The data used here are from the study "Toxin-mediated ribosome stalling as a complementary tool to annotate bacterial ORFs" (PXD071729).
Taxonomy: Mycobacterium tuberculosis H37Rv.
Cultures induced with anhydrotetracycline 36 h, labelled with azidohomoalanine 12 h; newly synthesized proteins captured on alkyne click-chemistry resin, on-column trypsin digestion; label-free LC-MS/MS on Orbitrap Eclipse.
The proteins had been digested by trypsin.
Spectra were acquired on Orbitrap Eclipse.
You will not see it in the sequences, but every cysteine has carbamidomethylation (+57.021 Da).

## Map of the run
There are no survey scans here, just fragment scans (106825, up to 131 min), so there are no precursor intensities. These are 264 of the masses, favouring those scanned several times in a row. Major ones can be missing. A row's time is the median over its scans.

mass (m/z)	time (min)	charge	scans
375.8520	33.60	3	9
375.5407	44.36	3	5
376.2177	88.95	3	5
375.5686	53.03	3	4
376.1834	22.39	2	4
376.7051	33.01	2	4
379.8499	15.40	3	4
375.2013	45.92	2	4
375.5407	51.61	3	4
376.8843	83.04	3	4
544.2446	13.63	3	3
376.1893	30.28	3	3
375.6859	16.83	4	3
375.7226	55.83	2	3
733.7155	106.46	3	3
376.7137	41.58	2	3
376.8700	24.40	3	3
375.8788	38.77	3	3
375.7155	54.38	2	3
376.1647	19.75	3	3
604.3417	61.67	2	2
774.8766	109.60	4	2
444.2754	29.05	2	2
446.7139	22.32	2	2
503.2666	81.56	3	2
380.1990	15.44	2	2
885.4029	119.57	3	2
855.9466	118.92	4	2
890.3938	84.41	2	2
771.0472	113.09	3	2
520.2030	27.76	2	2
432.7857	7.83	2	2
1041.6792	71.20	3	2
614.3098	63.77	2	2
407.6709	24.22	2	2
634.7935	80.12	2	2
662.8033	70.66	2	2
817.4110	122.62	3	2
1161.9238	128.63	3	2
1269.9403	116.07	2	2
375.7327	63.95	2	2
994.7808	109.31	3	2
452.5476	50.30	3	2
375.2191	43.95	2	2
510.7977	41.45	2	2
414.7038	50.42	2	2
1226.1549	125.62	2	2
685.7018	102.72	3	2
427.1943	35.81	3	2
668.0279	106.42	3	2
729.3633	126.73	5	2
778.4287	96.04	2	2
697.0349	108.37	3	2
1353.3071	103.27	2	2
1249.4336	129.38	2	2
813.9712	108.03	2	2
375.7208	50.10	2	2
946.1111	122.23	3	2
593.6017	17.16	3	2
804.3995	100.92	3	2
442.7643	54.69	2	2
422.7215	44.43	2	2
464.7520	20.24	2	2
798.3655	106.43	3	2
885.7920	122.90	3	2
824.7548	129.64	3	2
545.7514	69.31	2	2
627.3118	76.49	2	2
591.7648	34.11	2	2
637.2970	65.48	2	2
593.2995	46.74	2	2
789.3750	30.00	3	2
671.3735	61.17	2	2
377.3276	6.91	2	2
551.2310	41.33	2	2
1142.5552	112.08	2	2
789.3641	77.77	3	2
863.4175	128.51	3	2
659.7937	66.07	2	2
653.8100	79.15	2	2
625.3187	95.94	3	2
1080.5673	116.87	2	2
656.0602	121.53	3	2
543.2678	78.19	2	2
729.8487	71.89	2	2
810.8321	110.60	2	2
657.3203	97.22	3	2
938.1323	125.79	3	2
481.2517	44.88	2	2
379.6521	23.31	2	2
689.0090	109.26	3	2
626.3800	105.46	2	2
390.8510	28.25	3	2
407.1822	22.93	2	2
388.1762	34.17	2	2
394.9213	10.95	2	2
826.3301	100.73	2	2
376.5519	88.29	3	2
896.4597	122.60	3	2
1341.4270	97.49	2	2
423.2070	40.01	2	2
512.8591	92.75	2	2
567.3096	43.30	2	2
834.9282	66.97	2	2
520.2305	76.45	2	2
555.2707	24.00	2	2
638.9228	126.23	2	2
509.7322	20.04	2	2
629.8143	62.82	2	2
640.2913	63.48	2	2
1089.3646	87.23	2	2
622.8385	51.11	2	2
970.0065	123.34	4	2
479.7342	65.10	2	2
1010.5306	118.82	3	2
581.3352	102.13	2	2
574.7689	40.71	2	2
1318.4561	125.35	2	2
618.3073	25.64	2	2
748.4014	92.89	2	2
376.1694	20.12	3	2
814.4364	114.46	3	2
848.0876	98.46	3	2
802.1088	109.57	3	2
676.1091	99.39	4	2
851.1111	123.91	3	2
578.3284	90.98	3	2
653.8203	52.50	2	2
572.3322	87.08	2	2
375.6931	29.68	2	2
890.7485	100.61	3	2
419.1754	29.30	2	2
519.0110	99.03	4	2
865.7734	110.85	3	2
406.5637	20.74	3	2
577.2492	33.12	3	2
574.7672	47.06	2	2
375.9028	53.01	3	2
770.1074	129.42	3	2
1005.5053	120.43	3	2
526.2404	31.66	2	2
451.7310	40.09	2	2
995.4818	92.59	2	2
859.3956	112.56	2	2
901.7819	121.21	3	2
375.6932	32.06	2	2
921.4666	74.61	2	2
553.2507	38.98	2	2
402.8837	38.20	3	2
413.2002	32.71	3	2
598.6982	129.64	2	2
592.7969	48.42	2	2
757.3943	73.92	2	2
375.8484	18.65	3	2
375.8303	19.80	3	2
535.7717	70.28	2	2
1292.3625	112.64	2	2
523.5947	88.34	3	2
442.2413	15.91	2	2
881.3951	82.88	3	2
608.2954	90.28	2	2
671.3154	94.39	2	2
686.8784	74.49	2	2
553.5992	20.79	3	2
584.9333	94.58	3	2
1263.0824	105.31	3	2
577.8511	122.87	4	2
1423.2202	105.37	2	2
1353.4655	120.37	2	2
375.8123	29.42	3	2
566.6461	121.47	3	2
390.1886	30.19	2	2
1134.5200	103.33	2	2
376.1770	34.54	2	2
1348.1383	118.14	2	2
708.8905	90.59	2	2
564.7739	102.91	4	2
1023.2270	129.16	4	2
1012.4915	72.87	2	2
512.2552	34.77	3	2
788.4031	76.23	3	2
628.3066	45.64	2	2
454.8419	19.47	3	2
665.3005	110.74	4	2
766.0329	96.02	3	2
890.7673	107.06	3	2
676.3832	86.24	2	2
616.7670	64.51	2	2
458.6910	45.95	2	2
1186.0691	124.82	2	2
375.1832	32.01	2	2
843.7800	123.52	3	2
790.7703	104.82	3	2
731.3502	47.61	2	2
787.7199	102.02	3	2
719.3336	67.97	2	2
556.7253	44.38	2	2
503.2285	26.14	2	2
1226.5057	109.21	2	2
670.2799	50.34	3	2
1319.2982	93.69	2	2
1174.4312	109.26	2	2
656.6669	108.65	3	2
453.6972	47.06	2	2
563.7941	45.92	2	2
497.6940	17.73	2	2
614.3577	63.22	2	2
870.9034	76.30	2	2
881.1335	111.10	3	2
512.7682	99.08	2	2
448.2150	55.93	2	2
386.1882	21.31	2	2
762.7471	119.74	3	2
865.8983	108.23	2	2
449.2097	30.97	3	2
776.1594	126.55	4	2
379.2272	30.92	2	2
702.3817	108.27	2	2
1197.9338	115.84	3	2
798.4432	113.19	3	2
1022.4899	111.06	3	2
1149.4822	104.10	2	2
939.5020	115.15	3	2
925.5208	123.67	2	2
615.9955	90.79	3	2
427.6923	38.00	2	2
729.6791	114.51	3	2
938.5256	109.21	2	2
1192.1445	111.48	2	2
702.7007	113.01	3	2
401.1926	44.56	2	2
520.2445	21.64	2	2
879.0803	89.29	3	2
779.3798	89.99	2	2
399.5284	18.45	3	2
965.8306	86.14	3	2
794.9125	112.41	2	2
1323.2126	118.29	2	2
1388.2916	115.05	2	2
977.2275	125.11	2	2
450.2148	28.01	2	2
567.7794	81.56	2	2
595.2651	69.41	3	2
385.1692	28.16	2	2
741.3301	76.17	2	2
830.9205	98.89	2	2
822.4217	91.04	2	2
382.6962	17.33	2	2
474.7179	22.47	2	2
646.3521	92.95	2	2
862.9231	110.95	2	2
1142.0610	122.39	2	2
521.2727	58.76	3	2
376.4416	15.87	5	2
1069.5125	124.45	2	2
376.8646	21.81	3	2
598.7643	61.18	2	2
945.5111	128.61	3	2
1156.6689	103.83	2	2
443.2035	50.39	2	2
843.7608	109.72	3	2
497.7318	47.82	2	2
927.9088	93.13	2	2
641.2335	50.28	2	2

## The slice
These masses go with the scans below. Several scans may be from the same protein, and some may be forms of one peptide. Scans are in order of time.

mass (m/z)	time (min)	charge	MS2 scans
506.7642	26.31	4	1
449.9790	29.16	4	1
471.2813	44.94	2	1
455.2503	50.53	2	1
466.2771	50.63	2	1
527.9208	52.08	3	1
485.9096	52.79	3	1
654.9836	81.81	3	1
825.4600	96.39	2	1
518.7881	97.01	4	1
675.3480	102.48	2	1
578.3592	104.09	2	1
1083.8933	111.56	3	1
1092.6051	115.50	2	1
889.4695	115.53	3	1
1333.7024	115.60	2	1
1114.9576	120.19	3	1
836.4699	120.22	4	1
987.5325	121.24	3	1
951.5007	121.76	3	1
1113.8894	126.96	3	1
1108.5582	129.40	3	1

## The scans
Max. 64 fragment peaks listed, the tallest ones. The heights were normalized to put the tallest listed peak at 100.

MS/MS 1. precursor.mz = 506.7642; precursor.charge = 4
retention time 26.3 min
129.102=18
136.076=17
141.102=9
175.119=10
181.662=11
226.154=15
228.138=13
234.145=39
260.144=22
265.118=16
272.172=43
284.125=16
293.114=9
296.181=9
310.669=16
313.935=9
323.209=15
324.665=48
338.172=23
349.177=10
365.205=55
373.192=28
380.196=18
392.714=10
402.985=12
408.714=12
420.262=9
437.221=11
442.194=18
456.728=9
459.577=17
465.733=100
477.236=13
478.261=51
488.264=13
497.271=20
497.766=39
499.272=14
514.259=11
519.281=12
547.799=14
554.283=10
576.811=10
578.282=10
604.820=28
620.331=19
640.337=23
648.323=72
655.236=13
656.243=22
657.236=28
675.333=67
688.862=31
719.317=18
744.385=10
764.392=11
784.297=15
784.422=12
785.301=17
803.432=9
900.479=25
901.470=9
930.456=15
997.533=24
First choice: ARHPGEPAGGPPPKPTAGDSK (almost certain, 99%)
Protein: Translation initiation factor IF-3 (infC, P9WKJ9)
Interpreted peaks: 129.102 y1-H2O, 226.154 internal PK, 234.145 y2, 260.144 b5^2+, 284.125 internal PGE, 323.209 internal PPK, 324.665 b6^2+, 338.172 y7^2+, 349.177 y3, 365.205 b3, 373.192 b7^2+, 380.196 internal PAGGP, 408.714 b8^2+, 420.262 internal PPPK, 437.221 b9^2+, 442.194 internal PTAGD, 456.728 b10-H2O^2+, 459.577 y15^3+, 465.733 b10^2+, 477.236 y5, 499.272 y10^2+, 514.259 b11^2+, 519.281 b5, 547.799 y11^2+, 578.282 y6, 604.820 y13^2+, 620.331 a6, 640.337 y14^2+, 648.323 b6, 675.333 y7, 688.862 y15^2+, 744.385 y16-H2O^2+, 803.432 y8, 900.479 y9, 930.456 b10, 997.533 y10

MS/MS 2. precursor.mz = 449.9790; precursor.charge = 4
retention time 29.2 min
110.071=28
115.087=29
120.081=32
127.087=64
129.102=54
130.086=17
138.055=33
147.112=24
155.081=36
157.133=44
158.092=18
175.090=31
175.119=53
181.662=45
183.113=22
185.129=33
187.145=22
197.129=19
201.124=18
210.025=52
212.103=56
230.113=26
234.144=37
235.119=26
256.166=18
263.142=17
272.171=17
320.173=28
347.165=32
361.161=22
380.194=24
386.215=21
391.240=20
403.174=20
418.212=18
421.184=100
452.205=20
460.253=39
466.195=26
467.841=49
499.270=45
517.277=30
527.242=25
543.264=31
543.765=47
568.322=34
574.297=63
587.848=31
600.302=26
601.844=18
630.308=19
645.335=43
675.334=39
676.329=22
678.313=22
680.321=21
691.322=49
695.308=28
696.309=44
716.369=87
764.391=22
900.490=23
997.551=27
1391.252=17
Against scan 1, the neutral mass is about 227.14 Da lighter. Recurring here: scan 1's y2, y7, y9, y10 and y10^2+. Moved by the same mass: that scan's b6 to 421.184 (b4 here).
First choice: HPGEPAGGPPPKPTAGDSK (highly likely, 90%)
Protein: Translation initiation factor IF-3 (infC, P9WKJ9)
Interpreted peaks: 110.071 immonium H, 129.102 y1-H2O, 130.086 y1-NH3, 147.112 y1, 175.090 y3^2+, 212.103 internal GGP, 230.113 y5-H2O^2+, 234.144 y2, 235.119 b2, 380.194 internal PAGGP, 403.174 b4-H2O, 421.184 b4, 499.270 y10^2+, 675.334 y7, 900.490 y9, 997.551 y10
Apparently also in the isolation window: LAAAAEAAGR/2 at m/z 450.75, with 175.119 y1, 185.129 b2, 256.166 b3, 574.297 y6, 645.335 y7, 716.369 y8

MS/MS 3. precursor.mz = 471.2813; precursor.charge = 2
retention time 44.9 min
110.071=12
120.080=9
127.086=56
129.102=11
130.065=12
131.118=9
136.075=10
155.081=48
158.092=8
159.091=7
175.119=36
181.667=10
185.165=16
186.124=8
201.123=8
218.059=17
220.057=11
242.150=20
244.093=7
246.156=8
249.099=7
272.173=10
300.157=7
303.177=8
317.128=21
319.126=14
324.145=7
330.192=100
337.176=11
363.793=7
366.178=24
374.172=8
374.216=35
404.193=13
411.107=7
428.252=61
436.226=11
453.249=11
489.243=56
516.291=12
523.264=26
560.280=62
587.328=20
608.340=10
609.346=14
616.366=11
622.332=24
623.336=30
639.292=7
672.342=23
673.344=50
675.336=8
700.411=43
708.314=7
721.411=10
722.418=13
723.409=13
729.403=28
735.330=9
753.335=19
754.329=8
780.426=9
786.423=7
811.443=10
First choice: LQLAQAAAR (highly likely, 90%)
Protein: Probable transcriptional regulatory protein (Probably LuxR/UhpA-family) (Rv0386, O53720)
Interpreted peaks: 158.092 y1-NH3, 175.119 y1, 242.150 b2, 246.156 y2, 516.291 y5, 587.328 y6, 608.340 b6-NH3, 700.411 y7, 811.443 y8-NH3
Apparently also in the isolation window: VEHWSNVADQAR/3 at m/z 471.23, with 366.178 b3, 374.216 y3, 489.243 y4, 560.280 y5, 639.292 b5, 753.335 b6

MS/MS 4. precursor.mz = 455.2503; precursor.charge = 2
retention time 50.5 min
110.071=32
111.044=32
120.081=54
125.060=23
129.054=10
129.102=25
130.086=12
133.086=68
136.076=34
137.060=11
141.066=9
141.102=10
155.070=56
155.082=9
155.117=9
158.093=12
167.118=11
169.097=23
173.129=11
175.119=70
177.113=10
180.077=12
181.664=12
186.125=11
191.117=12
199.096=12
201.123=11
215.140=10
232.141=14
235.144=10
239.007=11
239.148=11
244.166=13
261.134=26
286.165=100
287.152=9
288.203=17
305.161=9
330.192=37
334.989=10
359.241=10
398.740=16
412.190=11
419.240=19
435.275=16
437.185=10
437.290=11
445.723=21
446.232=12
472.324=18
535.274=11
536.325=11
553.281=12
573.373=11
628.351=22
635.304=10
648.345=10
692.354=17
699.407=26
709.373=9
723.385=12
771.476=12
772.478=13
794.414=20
First choice: no confident match

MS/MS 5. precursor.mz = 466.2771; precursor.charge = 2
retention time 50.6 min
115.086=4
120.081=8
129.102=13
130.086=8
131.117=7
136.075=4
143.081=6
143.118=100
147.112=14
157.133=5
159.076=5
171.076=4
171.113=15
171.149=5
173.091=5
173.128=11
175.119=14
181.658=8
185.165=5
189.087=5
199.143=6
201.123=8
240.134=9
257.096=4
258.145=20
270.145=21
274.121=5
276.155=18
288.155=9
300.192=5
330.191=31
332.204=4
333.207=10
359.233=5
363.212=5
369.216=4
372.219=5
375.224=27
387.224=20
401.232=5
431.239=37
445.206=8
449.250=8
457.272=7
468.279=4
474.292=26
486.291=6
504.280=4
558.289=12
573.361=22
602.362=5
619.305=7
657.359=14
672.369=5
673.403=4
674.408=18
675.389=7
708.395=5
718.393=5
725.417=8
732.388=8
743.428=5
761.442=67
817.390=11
First choice: GLSTVVVEK (almost certain, 99%)
Protein: 3-oxosteroid 1-dehydrogenase (kstD, P71864)
Interpreted peaks: 129.102 y1-H2O, 130.086 y1-NH3, 143.118 a2, 147.112 y1, 171.076 internal ST-H2O, 171.113 b2, 171.149 internal VV-CO, 173.128 internal LS-CO, 189.087 internal ST, 199.143 internal VV, 201.123 internal LS, 240.134 b3-H2O, 258.145 b3, 270.145 internal STV-H2O, 276.155 y2, 288.155 internal STV, 300.192 internal TVV, 372.219 y7-H2O^2+, 375.224 y3, 387.224 internal STVV, 457.272 precursor-H2O^2+, 474.292 y4, 573.361 y5, 674.408 y6, 743.428 y7-H2O, 761.442 y7

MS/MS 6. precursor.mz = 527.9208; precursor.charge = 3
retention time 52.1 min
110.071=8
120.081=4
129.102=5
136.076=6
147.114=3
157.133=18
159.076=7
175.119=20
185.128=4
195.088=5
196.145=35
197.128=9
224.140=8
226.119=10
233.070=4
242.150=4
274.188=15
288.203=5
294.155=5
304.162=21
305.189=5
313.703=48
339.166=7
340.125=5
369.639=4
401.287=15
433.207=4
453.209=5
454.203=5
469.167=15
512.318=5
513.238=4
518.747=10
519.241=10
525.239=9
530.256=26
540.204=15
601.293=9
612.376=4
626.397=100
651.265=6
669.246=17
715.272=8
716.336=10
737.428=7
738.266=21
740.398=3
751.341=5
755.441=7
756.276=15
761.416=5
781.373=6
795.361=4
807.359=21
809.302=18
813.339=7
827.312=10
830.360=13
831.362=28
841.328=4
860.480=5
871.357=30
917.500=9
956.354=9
First choice: DSHEAESAEPQLIR (almost certain, 99%)
Protein: 3-oxosteroid 1-dehydrogenase (kstD, P71864)
Interpreted peaks: 110.071 immonium H, 159.076 internal SA, 175.119 y1, 226.119 internal PQ, 242.150 internal QL, 288.203 y2, 305.189 y5-NH3^2+, 313.703 y5^2+, 340.125 b3, 369.639 b7-H2O^2+, 401.287 y3, 469.167 b4, 512.318 y4-NH3, 540.204 b5, 626.397 y5, 669.246 b6, 737.428 y6-H2O, 738.266 b7-H2O, 755.441 y6, 756.276 b7, 809.302 b8-H2O, 827.312 b8, 956.354 b9

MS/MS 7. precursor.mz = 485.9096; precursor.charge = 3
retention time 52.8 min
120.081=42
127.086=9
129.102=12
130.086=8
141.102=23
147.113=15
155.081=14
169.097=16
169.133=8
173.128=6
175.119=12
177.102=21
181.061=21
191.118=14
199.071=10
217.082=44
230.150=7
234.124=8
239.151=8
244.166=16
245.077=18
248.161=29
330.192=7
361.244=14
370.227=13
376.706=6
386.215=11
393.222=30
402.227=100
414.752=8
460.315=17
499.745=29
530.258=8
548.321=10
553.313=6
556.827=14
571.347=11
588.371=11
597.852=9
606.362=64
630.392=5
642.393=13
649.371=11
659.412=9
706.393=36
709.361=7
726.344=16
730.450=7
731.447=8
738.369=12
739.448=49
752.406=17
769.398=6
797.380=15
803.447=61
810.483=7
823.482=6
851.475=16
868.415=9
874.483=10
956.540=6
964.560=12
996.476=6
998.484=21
First choice: GFGPVPYSHQPNR (highly likely, 90%)
Protein: Conserved protein (Rv0360c, O06310)
Interpreted peaks: 120.081 immonium F, 175.119 y1, 177.102 a2, 234.124 a3, 386.215 y3, 499.745 y8^2+, 738.369 y6, 998.484 y8
Apparently also in the isolation window: DEVRPEAAQVLTK/3 at m/z 485.93, with 147.113 y1, 245.077 b2, 248.161 y2, 361.244 y3, 460.315 y4, 588.371 y5, 659.412 y6, 726.344 b6, 730.450 y7, 797.380 b7, 868.415 b8, 956.540 y9, 996.476 b9

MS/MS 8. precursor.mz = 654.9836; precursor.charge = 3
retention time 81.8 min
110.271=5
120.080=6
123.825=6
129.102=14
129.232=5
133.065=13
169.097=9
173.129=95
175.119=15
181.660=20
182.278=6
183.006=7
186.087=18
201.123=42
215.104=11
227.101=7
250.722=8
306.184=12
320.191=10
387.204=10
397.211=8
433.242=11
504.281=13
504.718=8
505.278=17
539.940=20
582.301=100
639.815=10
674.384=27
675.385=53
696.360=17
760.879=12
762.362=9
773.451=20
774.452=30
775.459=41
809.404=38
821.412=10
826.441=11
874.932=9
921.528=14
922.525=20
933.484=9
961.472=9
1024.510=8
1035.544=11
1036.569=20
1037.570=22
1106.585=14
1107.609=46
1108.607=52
First choice: VDMPELDPSGAPDRPGGPR (highly likely, 90%)
Protein: Conserved protein (Rv1232c, O86315)
Interpreted peaks: 175.119 y1, 215.104 b2, 320.191 y6^2+, 539.940 y16^3+, 582.301 y12^2+, 639.815 y13^2+, 696.360 y14^2+, 760.879 y15^2+, 809.404 y16^2+, 874.932 y17^2+

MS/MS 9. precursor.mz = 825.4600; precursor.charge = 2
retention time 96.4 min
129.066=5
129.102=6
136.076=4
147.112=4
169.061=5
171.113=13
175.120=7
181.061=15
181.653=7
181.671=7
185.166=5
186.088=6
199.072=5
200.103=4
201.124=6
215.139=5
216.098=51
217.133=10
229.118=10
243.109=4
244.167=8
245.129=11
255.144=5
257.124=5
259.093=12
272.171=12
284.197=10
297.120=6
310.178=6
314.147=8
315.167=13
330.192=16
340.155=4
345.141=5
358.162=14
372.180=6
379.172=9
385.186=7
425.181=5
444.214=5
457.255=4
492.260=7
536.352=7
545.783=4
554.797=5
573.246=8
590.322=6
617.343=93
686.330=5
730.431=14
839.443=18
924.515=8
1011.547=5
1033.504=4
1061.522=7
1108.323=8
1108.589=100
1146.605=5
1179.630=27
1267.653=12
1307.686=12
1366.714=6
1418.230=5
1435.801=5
First choice: VAIVGSGNISTDLLYK (highly likely, 90%)
Protein: Propanal dehydrogenase (CoA-propanoylating) (hsaG, P9WQH3)
Interpreted peaks: 129.102 y1-H2O, 136.076 immonium Y, 147.112 y1, 171.113 b2, 284.197 b3, 310.178 y2, 536.352 y4, 839.443 y7, 1267.653 y12, 1366.714 y13
Apparently also in the isolation window: SQVEEIIGQGQQAPSGHIPFTPR/3 at m/z 826.09, with 175.120 y1, 216.098 b2, 272.171 y2, 315.167 b3, 617.343 y5, 686.330 b6, 1108.589 y10, 1179.630 y11, 1307.686 y12

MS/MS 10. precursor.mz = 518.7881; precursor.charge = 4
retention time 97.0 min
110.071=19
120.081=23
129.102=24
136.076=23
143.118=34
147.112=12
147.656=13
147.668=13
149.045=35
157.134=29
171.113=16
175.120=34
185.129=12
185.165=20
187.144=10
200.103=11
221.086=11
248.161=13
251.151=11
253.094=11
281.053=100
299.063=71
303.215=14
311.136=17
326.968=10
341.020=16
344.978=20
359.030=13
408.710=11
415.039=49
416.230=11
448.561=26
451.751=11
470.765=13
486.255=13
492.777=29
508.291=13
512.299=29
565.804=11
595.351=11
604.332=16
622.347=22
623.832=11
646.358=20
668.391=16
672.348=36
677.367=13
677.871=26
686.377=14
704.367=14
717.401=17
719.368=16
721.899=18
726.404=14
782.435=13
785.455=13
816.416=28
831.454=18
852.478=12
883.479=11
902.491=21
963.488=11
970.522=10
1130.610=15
First choice: VAAIEPHAVTLSTGNVSLHR (highly likely, 90%)
Protein: Conserved protein (Rv1232c, O86315)
Interpreted peaks: 110.071 immonium H, 143.118 a2, 171.113 b2, 175.120 y1, 512.299 y4, 677.871 y13^2+, 782.435 y7, 883.479 y8, 970.522 y9

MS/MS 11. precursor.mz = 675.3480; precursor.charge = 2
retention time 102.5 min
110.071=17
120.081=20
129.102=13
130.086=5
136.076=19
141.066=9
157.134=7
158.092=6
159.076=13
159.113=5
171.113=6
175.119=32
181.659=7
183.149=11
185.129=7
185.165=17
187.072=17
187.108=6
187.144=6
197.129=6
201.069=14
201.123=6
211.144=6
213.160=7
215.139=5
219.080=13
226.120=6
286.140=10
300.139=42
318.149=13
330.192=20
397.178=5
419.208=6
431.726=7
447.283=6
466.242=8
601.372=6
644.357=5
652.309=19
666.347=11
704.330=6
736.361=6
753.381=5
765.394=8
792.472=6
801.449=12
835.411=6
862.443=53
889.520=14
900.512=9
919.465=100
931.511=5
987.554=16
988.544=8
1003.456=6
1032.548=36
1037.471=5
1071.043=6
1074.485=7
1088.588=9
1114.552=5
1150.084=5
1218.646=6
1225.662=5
First choice: MSVLGPLGESFGR (almost certain, 99%)
Protein: Conserved protein (Rv1232c, O86315)
Interpreted peaks: 120.081 immonium F, 158.092 y1-NH3, 159.113 internal SV-CO, 171.113 internal LG, 175.119 y1, 183.149 internal PL-CO, 185.165 internal VL-CO, 187.108 internal SV, 201.069 b2-H2O, 211.144 internal PL, 213.160 internal VL, 219.080 b2, 300.139 b3-H2O, 318.149 b3, 431.726 y8^2+, 466.242 y4, 652.309 y6, 666.347 precursor-H2O^2+, 765.394 y7, 862.443 y8, 919.465 y9, 1032.548 y10, 1218.646 y12
Apparently also in the isolation window: GEVIASTFDRPPSDHTSVAELAIER/4 at m/z 675.09, with 187.072 b2, 286.140 b3, 601.372 y5, 801.449 y7, 900.512 y8, 987.554 y9, 1225.662 y11

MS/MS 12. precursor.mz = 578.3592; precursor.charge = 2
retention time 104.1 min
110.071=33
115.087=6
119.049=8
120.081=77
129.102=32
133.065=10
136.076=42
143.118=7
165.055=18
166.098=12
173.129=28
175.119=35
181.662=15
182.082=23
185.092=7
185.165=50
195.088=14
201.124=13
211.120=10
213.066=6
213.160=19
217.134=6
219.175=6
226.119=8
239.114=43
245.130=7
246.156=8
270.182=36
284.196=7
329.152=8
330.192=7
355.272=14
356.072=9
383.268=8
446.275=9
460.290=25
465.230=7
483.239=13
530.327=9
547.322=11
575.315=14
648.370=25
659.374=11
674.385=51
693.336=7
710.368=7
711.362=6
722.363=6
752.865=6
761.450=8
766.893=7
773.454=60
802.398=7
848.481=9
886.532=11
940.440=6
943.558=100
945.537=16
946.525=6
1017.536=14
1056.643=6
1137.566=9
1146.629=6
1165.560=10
First choice: VLGLVVDLATR (almost certain, 99%)
Protein: Conserved protein (Rv1232c, O86315)
Interpreted peaks: 175.119 y1, 185.165 a2, 213.160 b2, 270.182 b3, 284.196 internal LGL, 355.272 a4, 383.268 b4, 460.290 y4, 575.315 y5, 674.385 y6, 773.454 y7, 886.532 y8, 943.558 y9, 1056.643 y10

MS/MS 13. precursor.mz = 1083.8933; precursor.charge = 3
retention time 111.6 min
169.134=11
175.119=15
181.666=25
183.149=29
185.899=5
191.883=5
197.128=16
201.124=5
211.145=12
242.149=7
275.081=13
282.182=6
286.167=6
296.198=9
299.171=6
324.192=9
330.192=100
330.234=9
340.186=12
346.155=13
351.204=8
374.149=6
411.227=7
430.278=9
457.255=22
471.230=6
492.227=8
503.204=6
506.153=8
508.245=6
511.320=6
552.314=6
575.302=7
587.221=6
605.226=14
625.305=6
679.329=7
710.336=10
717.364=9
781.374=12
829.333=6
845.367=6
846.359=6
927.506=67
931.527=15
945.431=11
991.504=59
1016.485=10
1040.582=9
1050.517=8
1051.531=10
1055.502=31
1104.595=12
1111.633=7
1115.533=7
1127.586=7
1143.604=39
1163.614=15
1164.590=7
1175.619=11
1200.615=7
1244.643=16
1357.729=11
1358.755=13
First choice: LLTHSPDTAGGLMTSDPVVLTPDTSIAEALAR (highly likely, 90%)
Protein: Conserved protein (Rv1232c, O86315)
Interpreted peaks: 175.119 y1, 430.278 y4, 457.255 y9-H2O^2+, 552.314 b5, 931.527 y9, 1050.517 b11, 1143.604 y11, 1163.614 b12, 1244.643 y12, 1357.729 y13

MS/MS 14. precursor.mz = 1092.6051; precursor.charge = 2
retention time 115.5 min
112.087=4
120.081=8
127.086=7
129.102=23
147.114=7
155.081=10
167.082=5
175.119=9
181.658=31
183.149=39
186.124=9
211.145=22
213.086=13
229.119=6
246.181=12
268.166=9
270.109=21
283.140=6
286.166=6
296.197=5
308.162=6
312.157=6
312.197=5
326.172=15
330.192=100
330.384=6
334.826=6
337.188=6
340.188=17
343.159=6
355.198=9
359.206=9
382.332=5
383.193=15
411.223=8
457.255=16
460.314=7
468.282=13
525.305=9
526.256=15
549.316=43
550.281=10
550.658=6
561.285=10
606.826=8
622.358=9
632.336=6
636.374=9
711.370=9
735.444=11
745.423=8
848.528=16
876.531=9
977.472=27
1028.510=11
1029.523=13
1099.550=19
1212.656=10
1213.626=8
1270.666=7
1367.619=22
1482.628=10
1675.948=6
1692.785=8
First choice: FEQRPGEALALGQVLDTLVK (highly likely, 90%)
Protein: Conserved protein (Rv1232c, O86315)
Interpreted peaks: 112.087 immonium R-NH3, 120.081 immonium F, 129.102 y1-H2O, 147.114 y1, 246.181 y2, 460.314 y4, 550.281 b10^2+, 561.285 b4, 606.826 b11^2+, 735.444 y14^2+, 1028.510 b9, 1029.523 b9 13C, 1099.550 b10, 1212.656 b11
Apparently also in the isolation window: LPDGLGPLLPLEADGKPIDFENPSEDAVFGR/3 at m/z 1093.56, with 175.119 y1, 211.145 b2, 326.172 b3, 383.193 b4, 549.316 y5, 977.472 y9, 1367.619 y12, 1692.785 y15

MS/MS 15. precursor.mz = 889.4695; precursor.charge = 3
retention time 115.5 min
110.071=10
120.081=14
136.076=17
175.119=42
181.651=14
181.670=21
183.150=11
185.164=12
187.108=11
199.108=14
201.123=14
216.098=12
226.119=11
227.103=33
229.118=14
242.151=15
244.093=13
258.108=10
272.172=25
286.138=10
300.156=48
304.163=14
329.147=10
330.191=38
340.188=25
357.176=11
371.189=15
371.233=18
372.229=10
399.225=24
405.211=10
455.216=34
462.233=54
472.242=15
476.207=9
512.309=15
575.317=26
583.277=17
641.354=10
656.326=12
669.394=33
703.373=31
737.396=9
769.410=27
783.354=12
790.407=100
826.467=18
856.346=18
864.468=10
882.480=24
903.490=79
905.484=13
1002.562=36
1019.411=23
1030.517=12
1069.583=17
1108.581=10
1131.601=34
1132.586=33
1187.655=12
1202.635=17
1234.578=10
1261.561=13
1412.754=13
First choice: LADVLQELPELDQAEVLSQLGTER (almost certain, 98%)
Protein: Conserved protein (Rv1232c, O86315)
Interpreted peaks: 175.119 y1, 199.108 internal PE-CO, 201.123 internal LS, 216.098 internal SQ, 227.103 internal PE, 229.118 internal LD, 242.151 internal LQ, 244.093 internal DQ, 258.108 internal QE, 286.138 internal ADV, 300.156 b3, 304.163 y2, 329.147 internal QAE, 340.188 internal ELP, 357.176 internal LDQ, 399.225 b4, 405.211 y3, 455.216 internal PELD, 462.233 y4, 512.309 b5, 575.317 y5, 583.277 internal PELDQ, 703.373 y6, 769.410 b7, 790.407 y7, 903.490 y8, 1002.562 y9, 1108.581 b10, 1131.601 y10, 1202.635 y11

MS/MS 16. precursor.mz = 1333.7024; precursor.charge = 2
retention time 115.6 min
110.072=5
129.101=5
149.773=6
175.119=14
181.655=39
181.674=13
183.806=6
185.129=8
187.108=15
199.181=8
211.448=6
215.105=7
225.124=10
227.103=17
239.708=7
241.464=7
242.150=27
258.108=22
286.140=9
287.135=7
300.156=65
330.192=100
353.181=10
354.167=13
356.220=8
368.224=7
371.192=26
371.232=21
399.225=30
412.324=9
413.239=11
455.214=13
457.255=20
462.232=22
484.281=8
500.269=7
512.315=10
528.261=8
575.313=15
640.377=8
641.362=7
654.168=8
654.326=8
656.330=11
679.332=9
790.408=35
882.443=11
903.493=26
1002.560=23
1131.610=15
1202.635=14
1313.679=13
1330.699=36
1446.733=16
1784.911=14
The same neutral mass as scan 15, in a different charge state and at about the same time. Shared peaks include that scan's y1, y4, y5, y7, y8, y9, y10 and y11.
First choice: LADVLQELPELDQAEVLSQLGTER (almost certain, 99%)
Protein: Conserved protein (Rv1232c, O86315)
Interpreted peaks: 175.119 y1, 185.129 b2, 187.108 internal DV-CO, 215.105 internal DV, 227.103 internal PE, 242.150 internal LQ, 258.108 internal QE, 286.140 internal ADV, 287.135 y2-NH3, 300.156 b3, 353.181 internal LQE-H2O, 371.192 internal LQE, 371.232 a4, 399.225 b4, 413.239 internal AEVL, 455.214 internal PELD, 462.232 y4, 484.281 internal LQEL, 512.315 b5, 575.313 y5, 790.408 y7, 903.493 y8, 1002.560 y9, 1131.610 y10, 1202.635 y11, 1313.679 y12-NH3, 1330.699 y12, 1784.911 y16

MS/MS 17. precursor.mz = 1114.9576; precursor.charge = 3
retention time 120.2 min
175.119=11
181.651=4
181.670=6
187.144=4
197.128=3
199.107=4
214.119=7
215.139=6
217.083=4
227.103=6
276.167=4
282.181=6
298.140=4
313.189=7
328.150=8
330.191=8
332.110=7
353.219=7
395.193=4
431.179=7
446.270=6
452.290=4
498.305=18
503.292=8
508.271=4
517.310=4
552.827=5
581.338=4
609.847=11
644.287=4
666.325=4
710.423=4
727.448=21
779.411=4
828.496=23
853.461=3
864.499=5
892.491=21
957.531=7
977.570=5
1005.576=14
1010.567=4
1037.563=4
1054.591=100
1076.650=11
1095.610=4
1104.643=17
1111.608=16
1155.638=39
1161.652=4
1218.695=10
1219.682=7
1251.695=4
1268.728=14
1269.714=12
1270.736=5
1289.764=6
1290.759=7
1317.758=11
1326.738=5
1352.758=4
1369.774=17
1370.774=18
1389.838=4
First choice: LLRDPPAELVGGVVDTDLLTLTPETPLAAVTR (almost certain, 99%)
Protein: Conserved protein (Rv1232c, O86315)
Interpreted peaks: 175.119 y1, 187.144 internal LT-CO, 197.128 internal LT-H2O, 199.107 internal TP, 214.119 internal VGG, 215.139 internal LT, 217.083 internal DT, 227.103 internal PE, 276.167 y2, 282.181 internal PLA, 298.140 internal PAE, 313.189 internal VGGV, 328.150 internal TPE, 332.110 internal DTD, 353.219 internal PLAA, 395.193 internal PPAE, 431.179 internal VDTD, 446.270 y4, 452.290 internal PLAAV, 498.305 b4, 503.292 b9^2+, 517.310 y5, 552.827 b10^2+, 581.338 b11^2+, 609.847 b12^2+, 710.423 y7-NH3, 727.448 y7, 828.496 y8, 864.499 a8, 892.491 b8, 957.531 y9, 1005.576 b9, 1037.563 y10-NH3, 1054.591 y10, 1076.650 a10, 1104.643 b10, 1111.608 y22-NH3^2+, 1155.638 y11, 1218.695 b12, 1251.695 y12-NH3, 1268.728 y12, 1289.764 a13, 1290.759 a13 13C, 1317.758 b13, 1352.758 y13-NH3, 1369.774 y13, 1370.774 y13 13C

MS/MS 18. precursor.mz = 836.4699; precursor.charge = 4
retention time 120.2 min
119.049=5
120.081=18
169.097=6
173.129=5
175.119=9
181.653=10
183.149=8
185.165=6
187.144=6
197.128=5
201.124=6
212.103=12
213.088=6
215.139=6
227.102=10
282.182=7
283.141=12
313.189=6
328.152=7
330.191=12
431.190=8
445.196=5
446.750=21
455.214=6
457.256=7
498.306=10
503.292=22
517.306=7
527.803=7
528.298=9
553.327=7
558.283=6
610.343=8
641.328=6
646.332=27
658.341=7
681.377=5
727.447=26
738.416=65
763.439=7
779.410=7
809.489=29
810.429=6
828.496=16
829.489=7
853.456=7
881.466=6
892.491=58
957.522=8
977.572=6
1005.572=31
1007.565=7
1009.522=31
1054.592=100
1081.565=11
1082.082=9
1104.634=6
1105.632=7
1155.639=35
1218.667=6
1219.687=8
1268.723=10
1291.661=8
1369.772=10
Same neutral mass as scan 17, at another charge and at about the same time. The peaks in common include scan 17's y1, y5, y7, y8, y10, y11, y12 and y13.
First choice: LLRDPPAELVGGVVDTDLLTLTPETPLAAVTR (highly likely, 90%)
Protein: Conserved protein (Rv1232c, O86315)
Interpreted peaks: 169.097 internal PA, 173.129 internal VT-CO, 175.119 y1, 187.144 internal LT-CO, 197.128 internal LT-H2O, 201.124 internal VT, 213.088 internal DP, 215.139 internal LT, 227.102 internal PE, 282.182 internal PLA, 313.189 internal VGGV, 328.152 internal TPE, 445.196 internal DTDL, 446.750 b8^2+, 498.306 b4, 503.292 b9^2+, 517.306 y5, 527.803 y10^2+, 727.447 y7, 763.439 b7, 828.496 y8, 892.491 b8, 1005.572 b9, 1054.592 y10, 1104.634 b10, 1105.632 b10 13C, 1155.639 y11, 1268.723 y12, 1369.772 y13

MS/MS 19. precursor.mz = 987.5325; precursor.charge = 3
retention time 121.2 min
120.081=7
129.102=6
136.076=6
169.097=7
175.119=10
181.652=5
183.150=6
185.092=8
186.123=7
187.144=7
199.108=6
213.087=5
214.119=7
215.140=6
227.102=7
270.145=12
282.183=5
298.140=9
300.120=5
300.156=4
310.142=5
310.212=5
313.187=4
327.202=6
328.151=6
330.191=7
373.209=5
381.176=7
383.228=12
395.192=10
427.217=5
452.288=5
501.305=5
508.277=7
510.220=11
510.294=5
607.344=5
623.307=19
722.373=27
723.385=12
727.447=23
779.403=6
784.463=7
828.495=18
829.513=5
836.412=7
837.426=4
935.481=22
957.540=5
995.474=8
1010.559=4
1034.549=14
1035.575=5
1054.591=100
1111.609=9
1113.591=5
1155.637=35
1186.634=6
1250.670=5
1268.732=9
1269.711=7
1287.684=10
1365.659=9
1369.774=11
Against scan 18, this peptide measures about 382.27 Da lighter. Shared peaks include that scan's y1, y7, y8, y10, y11, y12 and y13. Shifted by that mass: that scan's b8 to 510.220 (b5 here), b9 to 623.307 (b6 here), b10 to 722.373 (b7 here).
First choice: DPPAELVGGVVDTDLLTLTPETPLAAVTR (almost certain, 99%)
Protein: Conserved protein (Rv1232c, O86315)
Interpreted peaks: 169.097 internal PA, 175.119 y1, 185.092 a2, 187.144 internal LT-CO, 199.108 internal TP, 213.087 b2, 214.119 internal VGG, 215.140 internal LT, 227.102 internal PE, 282.183 internal PLA, 298.140 internal PAE, 310.142 b3, 313.187 internal VGGV, 327.202 internal LVGG, 328.151 internal TPE, 381.176 b4, 383.228 internal TPLA, 395.192 internal PPAE, 452.288 internal PLAAV, 508.277 internal PPAEL, 510.220 b5, 510.294 internal PAELV, 607.344 internal PPAELV, 623.307 b6, 722.373 b7, 727.447 y7, 779.403 b8, 828.495 y8, 836.412 b9, 935.481 b10, 957.540 y9, 1034.549 b11, 1054.591 y10, 1111.609 y22-NH3^2+, 1155.637 y11, 1268.732 y12, 1365.659 b14, 1369.774 y13

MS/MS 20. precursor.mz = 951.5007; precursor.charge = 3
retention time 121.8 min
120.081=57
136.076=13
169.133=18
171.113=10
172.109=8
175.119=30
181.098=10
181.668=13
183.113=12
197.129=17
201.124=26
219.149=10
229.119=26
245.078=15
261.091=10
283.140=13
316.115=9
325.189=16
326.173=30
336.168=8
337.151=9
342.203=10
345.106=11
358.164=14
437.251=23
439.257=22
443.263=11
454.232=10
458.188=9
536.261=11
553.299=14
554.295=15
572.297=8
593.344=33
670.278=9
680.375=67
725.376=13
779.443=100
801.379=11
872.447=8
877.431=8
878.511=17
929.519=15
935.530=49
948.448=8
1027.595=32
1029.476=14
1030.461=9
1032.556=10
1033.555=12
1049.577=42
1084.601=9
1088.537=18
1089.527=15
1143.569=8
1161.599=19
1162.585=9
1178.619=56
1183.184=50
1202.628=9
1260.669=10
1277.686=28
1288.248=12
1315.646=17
First choice: AGVPVELNTAFTDLFVENGVVSGVYVR (almost certain, 98%)
Protein: 3-oxosteroid 1-dehydrogenase (kstD, P71864)
Interpreted peaks: 120.081 immonium F, 136.076 immonium Y, 169.133 internal VP-CO, 175.119 y1, 197.129 internal VP, 201.124 internal VE-CO, 229.119 internal VE, 325.189 b4, 326.173 internal PVE, 342.203 internal VEL, 437.251 y3, 439.257 internal PVEL, 553.299 b6, 593.344 y5, 680.375 y6, 779.443 y7, 878.511 y8, 935.530 y9, 1032.556 y10-NH3, 1033.555 y10-NH3 13C, 1049.577 y10, 1161.599 y11-NH3, 1178.619 y11, 1260.669 y12-NH3, 1277.686 y12, 1315.646 b13

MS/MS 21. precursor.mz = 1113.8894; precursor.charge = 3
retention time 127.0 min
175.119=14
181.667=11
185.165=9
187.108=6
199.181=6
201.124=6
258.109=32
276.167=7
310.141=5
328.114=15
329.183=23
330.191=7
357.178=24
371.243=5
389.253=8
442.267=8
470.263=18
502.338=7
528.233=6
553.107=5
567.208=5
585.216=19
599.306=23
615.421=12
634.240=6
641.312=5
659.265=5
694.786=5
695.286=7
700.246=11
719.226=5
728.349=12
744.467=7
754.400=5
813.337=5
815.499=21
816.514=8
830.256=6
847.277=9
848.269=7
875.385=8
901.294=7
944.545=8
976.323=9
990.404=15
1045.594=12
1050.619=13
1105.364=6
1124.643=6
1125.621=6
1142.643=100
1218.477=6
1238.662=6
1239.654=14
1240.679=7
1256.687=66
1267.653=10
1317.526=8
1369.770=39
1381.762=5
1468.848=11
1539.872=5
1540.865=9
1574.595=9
First choice: AADVLEEM[Oxidation]DPDDAADLLAVLNPTEAELLLTR (almost certain, 99%)
Protein: Conserved protein (Rv1232c, O86315)
Interpreted peaks: 175.119 y1, 258.109 b3, 276.167 y2, 328.114 internal DPD, 329.183 a4, 357.178 b4, 371.243 y3-H2O, 389.253 y3, 442.267 a5, 470.263 b5, 502.338 y4, 528.233 internal PTEAE, 585.216 internal PDDAAD, 599.306 b6, 615.421 y5, 641.312 internal PTEAEL, 728.349 b7, 744.467 y6, 815.499 y7, 875.385 b8, 944.545 y8, 990.404 b9, 1045.594 y9, 1124.643 y10-H2O, 1125.621 y10-NH3, 1142.643 y10, 1238.662 y11-H2O, 1239.654 y11-NH3, 1256.687 y11, 1317.526 b12, 1369.770 y12, 1468.848 y13, 1539.872 y14, 1540.865 y14 13C

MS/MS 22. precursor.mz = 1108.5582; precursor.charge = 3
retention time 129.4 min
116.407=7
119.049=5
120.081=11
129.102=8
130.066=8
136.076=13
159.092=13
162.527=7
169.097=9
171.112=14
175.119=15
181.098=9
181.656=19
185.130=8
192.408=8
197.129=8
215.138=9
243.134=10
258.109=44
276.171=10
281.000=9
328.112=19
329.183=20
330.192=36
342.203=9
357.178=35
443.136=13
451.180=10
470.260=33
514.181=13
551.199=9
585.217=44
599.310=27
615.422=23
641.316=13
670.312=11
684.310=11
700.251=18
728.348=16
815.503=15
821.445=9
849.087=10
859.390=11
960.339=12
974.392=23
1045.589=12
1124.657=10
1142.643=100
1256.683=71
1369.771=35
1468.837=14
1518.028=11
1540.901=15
Relative to scan 21, the neutral mass is about 15.99 Da lighter. Recurring here: scan 21's y2, y5, y7, y9, y10, y11, y12 and y13. Moved by the same mass: scan 21's b8 to 859.390.
First choice: AADVLEEMDPDDAADLLAVLNPTEAELLLTR (almost certain, 99%)
Protein: Conserved protein (Rv1232c, O86315)
Interpreted peaks: 171.112 internal AV, 175.119 y1, 185.130 internal LA, 197.129 internal LT-H2O, 215.138 internal LT, 243.134 internal LE, 258.109 b3, 276.171 y2, 328.112 internal DPD, 329.183 a4, 342.203 internal VLE, 357.178 b4, 470.260 b5, 585.217 internal PDDAAD, 599.310 b6, 615.422 y5, 641.316 internal PTEAEL, 728.348 b7, 815.503 y7, 859.390 b8, 1045.589 y9, 1142.643 y10, 1256.683 y11, 1369.771 y12, 1468.837 y13

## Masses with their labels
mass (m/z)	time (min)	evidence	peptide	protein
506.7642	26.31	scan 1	ARHPGEPAGGPPPKPTAGDSK	infC
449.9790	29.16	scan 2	HPGEPAGGPPPKPTAGDSK	infC
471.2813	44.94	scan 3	LQLAQAAAR	Probable transcriptional regulatory protein (Probably LuxR/UhpA-family) (O53720)
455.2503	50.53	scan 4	not assigned	-
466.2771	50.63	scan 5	GLSTVVVEK	kstD
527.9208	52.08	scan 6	DSHEAESAEPQLIR	kstD
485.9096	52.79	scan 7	GFGPVPYSHQPNR	Conserved protein (O06310)
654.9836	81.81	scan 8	VDMPELDPSGAPDRPGGPR	Conserved protein (O86315)
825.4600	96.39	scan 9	VAIVGSGNISTDLLYK	hsaG
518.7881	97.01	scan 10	VAAIEPHAVTLSTGNVSLHR	Conserved protein (O86315)
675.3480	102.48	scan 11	MSVLGPLGESFGR	Conserved protein (O86315)
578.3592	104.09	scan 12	VLGLVVDLATR	Conserved protein (O86315)
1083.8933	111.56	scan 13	LLTHSPDTAGGLMTSDPVVLTPDTSIAEALAR	Conserved protein (O86315)
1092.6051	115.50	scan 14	FEQRPGEALALGQVLDTLVK	Conserved protein (O86315)
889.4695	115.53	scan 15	LADVLQELPELDQAEVLSQLGTER	Conserved protein (O86315)
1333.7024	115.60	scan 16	LADVLQELPELDQAEVLSQLGTER	Conserved protein (O86315)
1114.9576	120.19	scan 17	LLRDPPAELVGGVVDTDLLTLTPETPLAAVTR	Conserved protein (O86315)
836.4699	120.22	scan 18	LLRDPPAELVGGVVDTDLLTLTPETPLAAVTR	Conserved protein (O86315)
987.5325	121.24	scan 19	DPPAELVGGVVDTDLLTLTPETPLAAVTR	Conserved protein (O86315)
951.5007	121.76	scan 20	AGVPVELNTAFTDLFVENGVVSGVYVR	kstD
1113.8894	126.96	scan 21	AADVLEEM[Oxidation]DPDDAADLLAVLNPTEAELLLTR	Conserved protein (O86315)
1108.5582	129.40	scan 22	AADVLEEMDPDDAADLLAVLNPTEAELLLTR	Conserved protein (O86315)

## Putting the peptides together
- Scans 1 and 2: 2 peptides of Translation initiation factor IF-3 (infC, P9WKJ9). These scans cover residues 177-197 of its 201 residues.
- Scans 5, 6 and 20: 3 peptides of 3-oxosteroid 1-dehydrogenase (kstD, P71864). These scans cover residues 28-36 and 219-259 of its 563 residues.
- Scans 8, 10, 11, 12, 13, 14, 15, 16, 17, 18, 19, 21 and 22: 10 peptides of Conserved protein (Rv1232c, O86315). These scans cover residues 15-27, 44-54, 64-103, 213-267, 279-310, 347-378 and 417-435 of its 435 residues.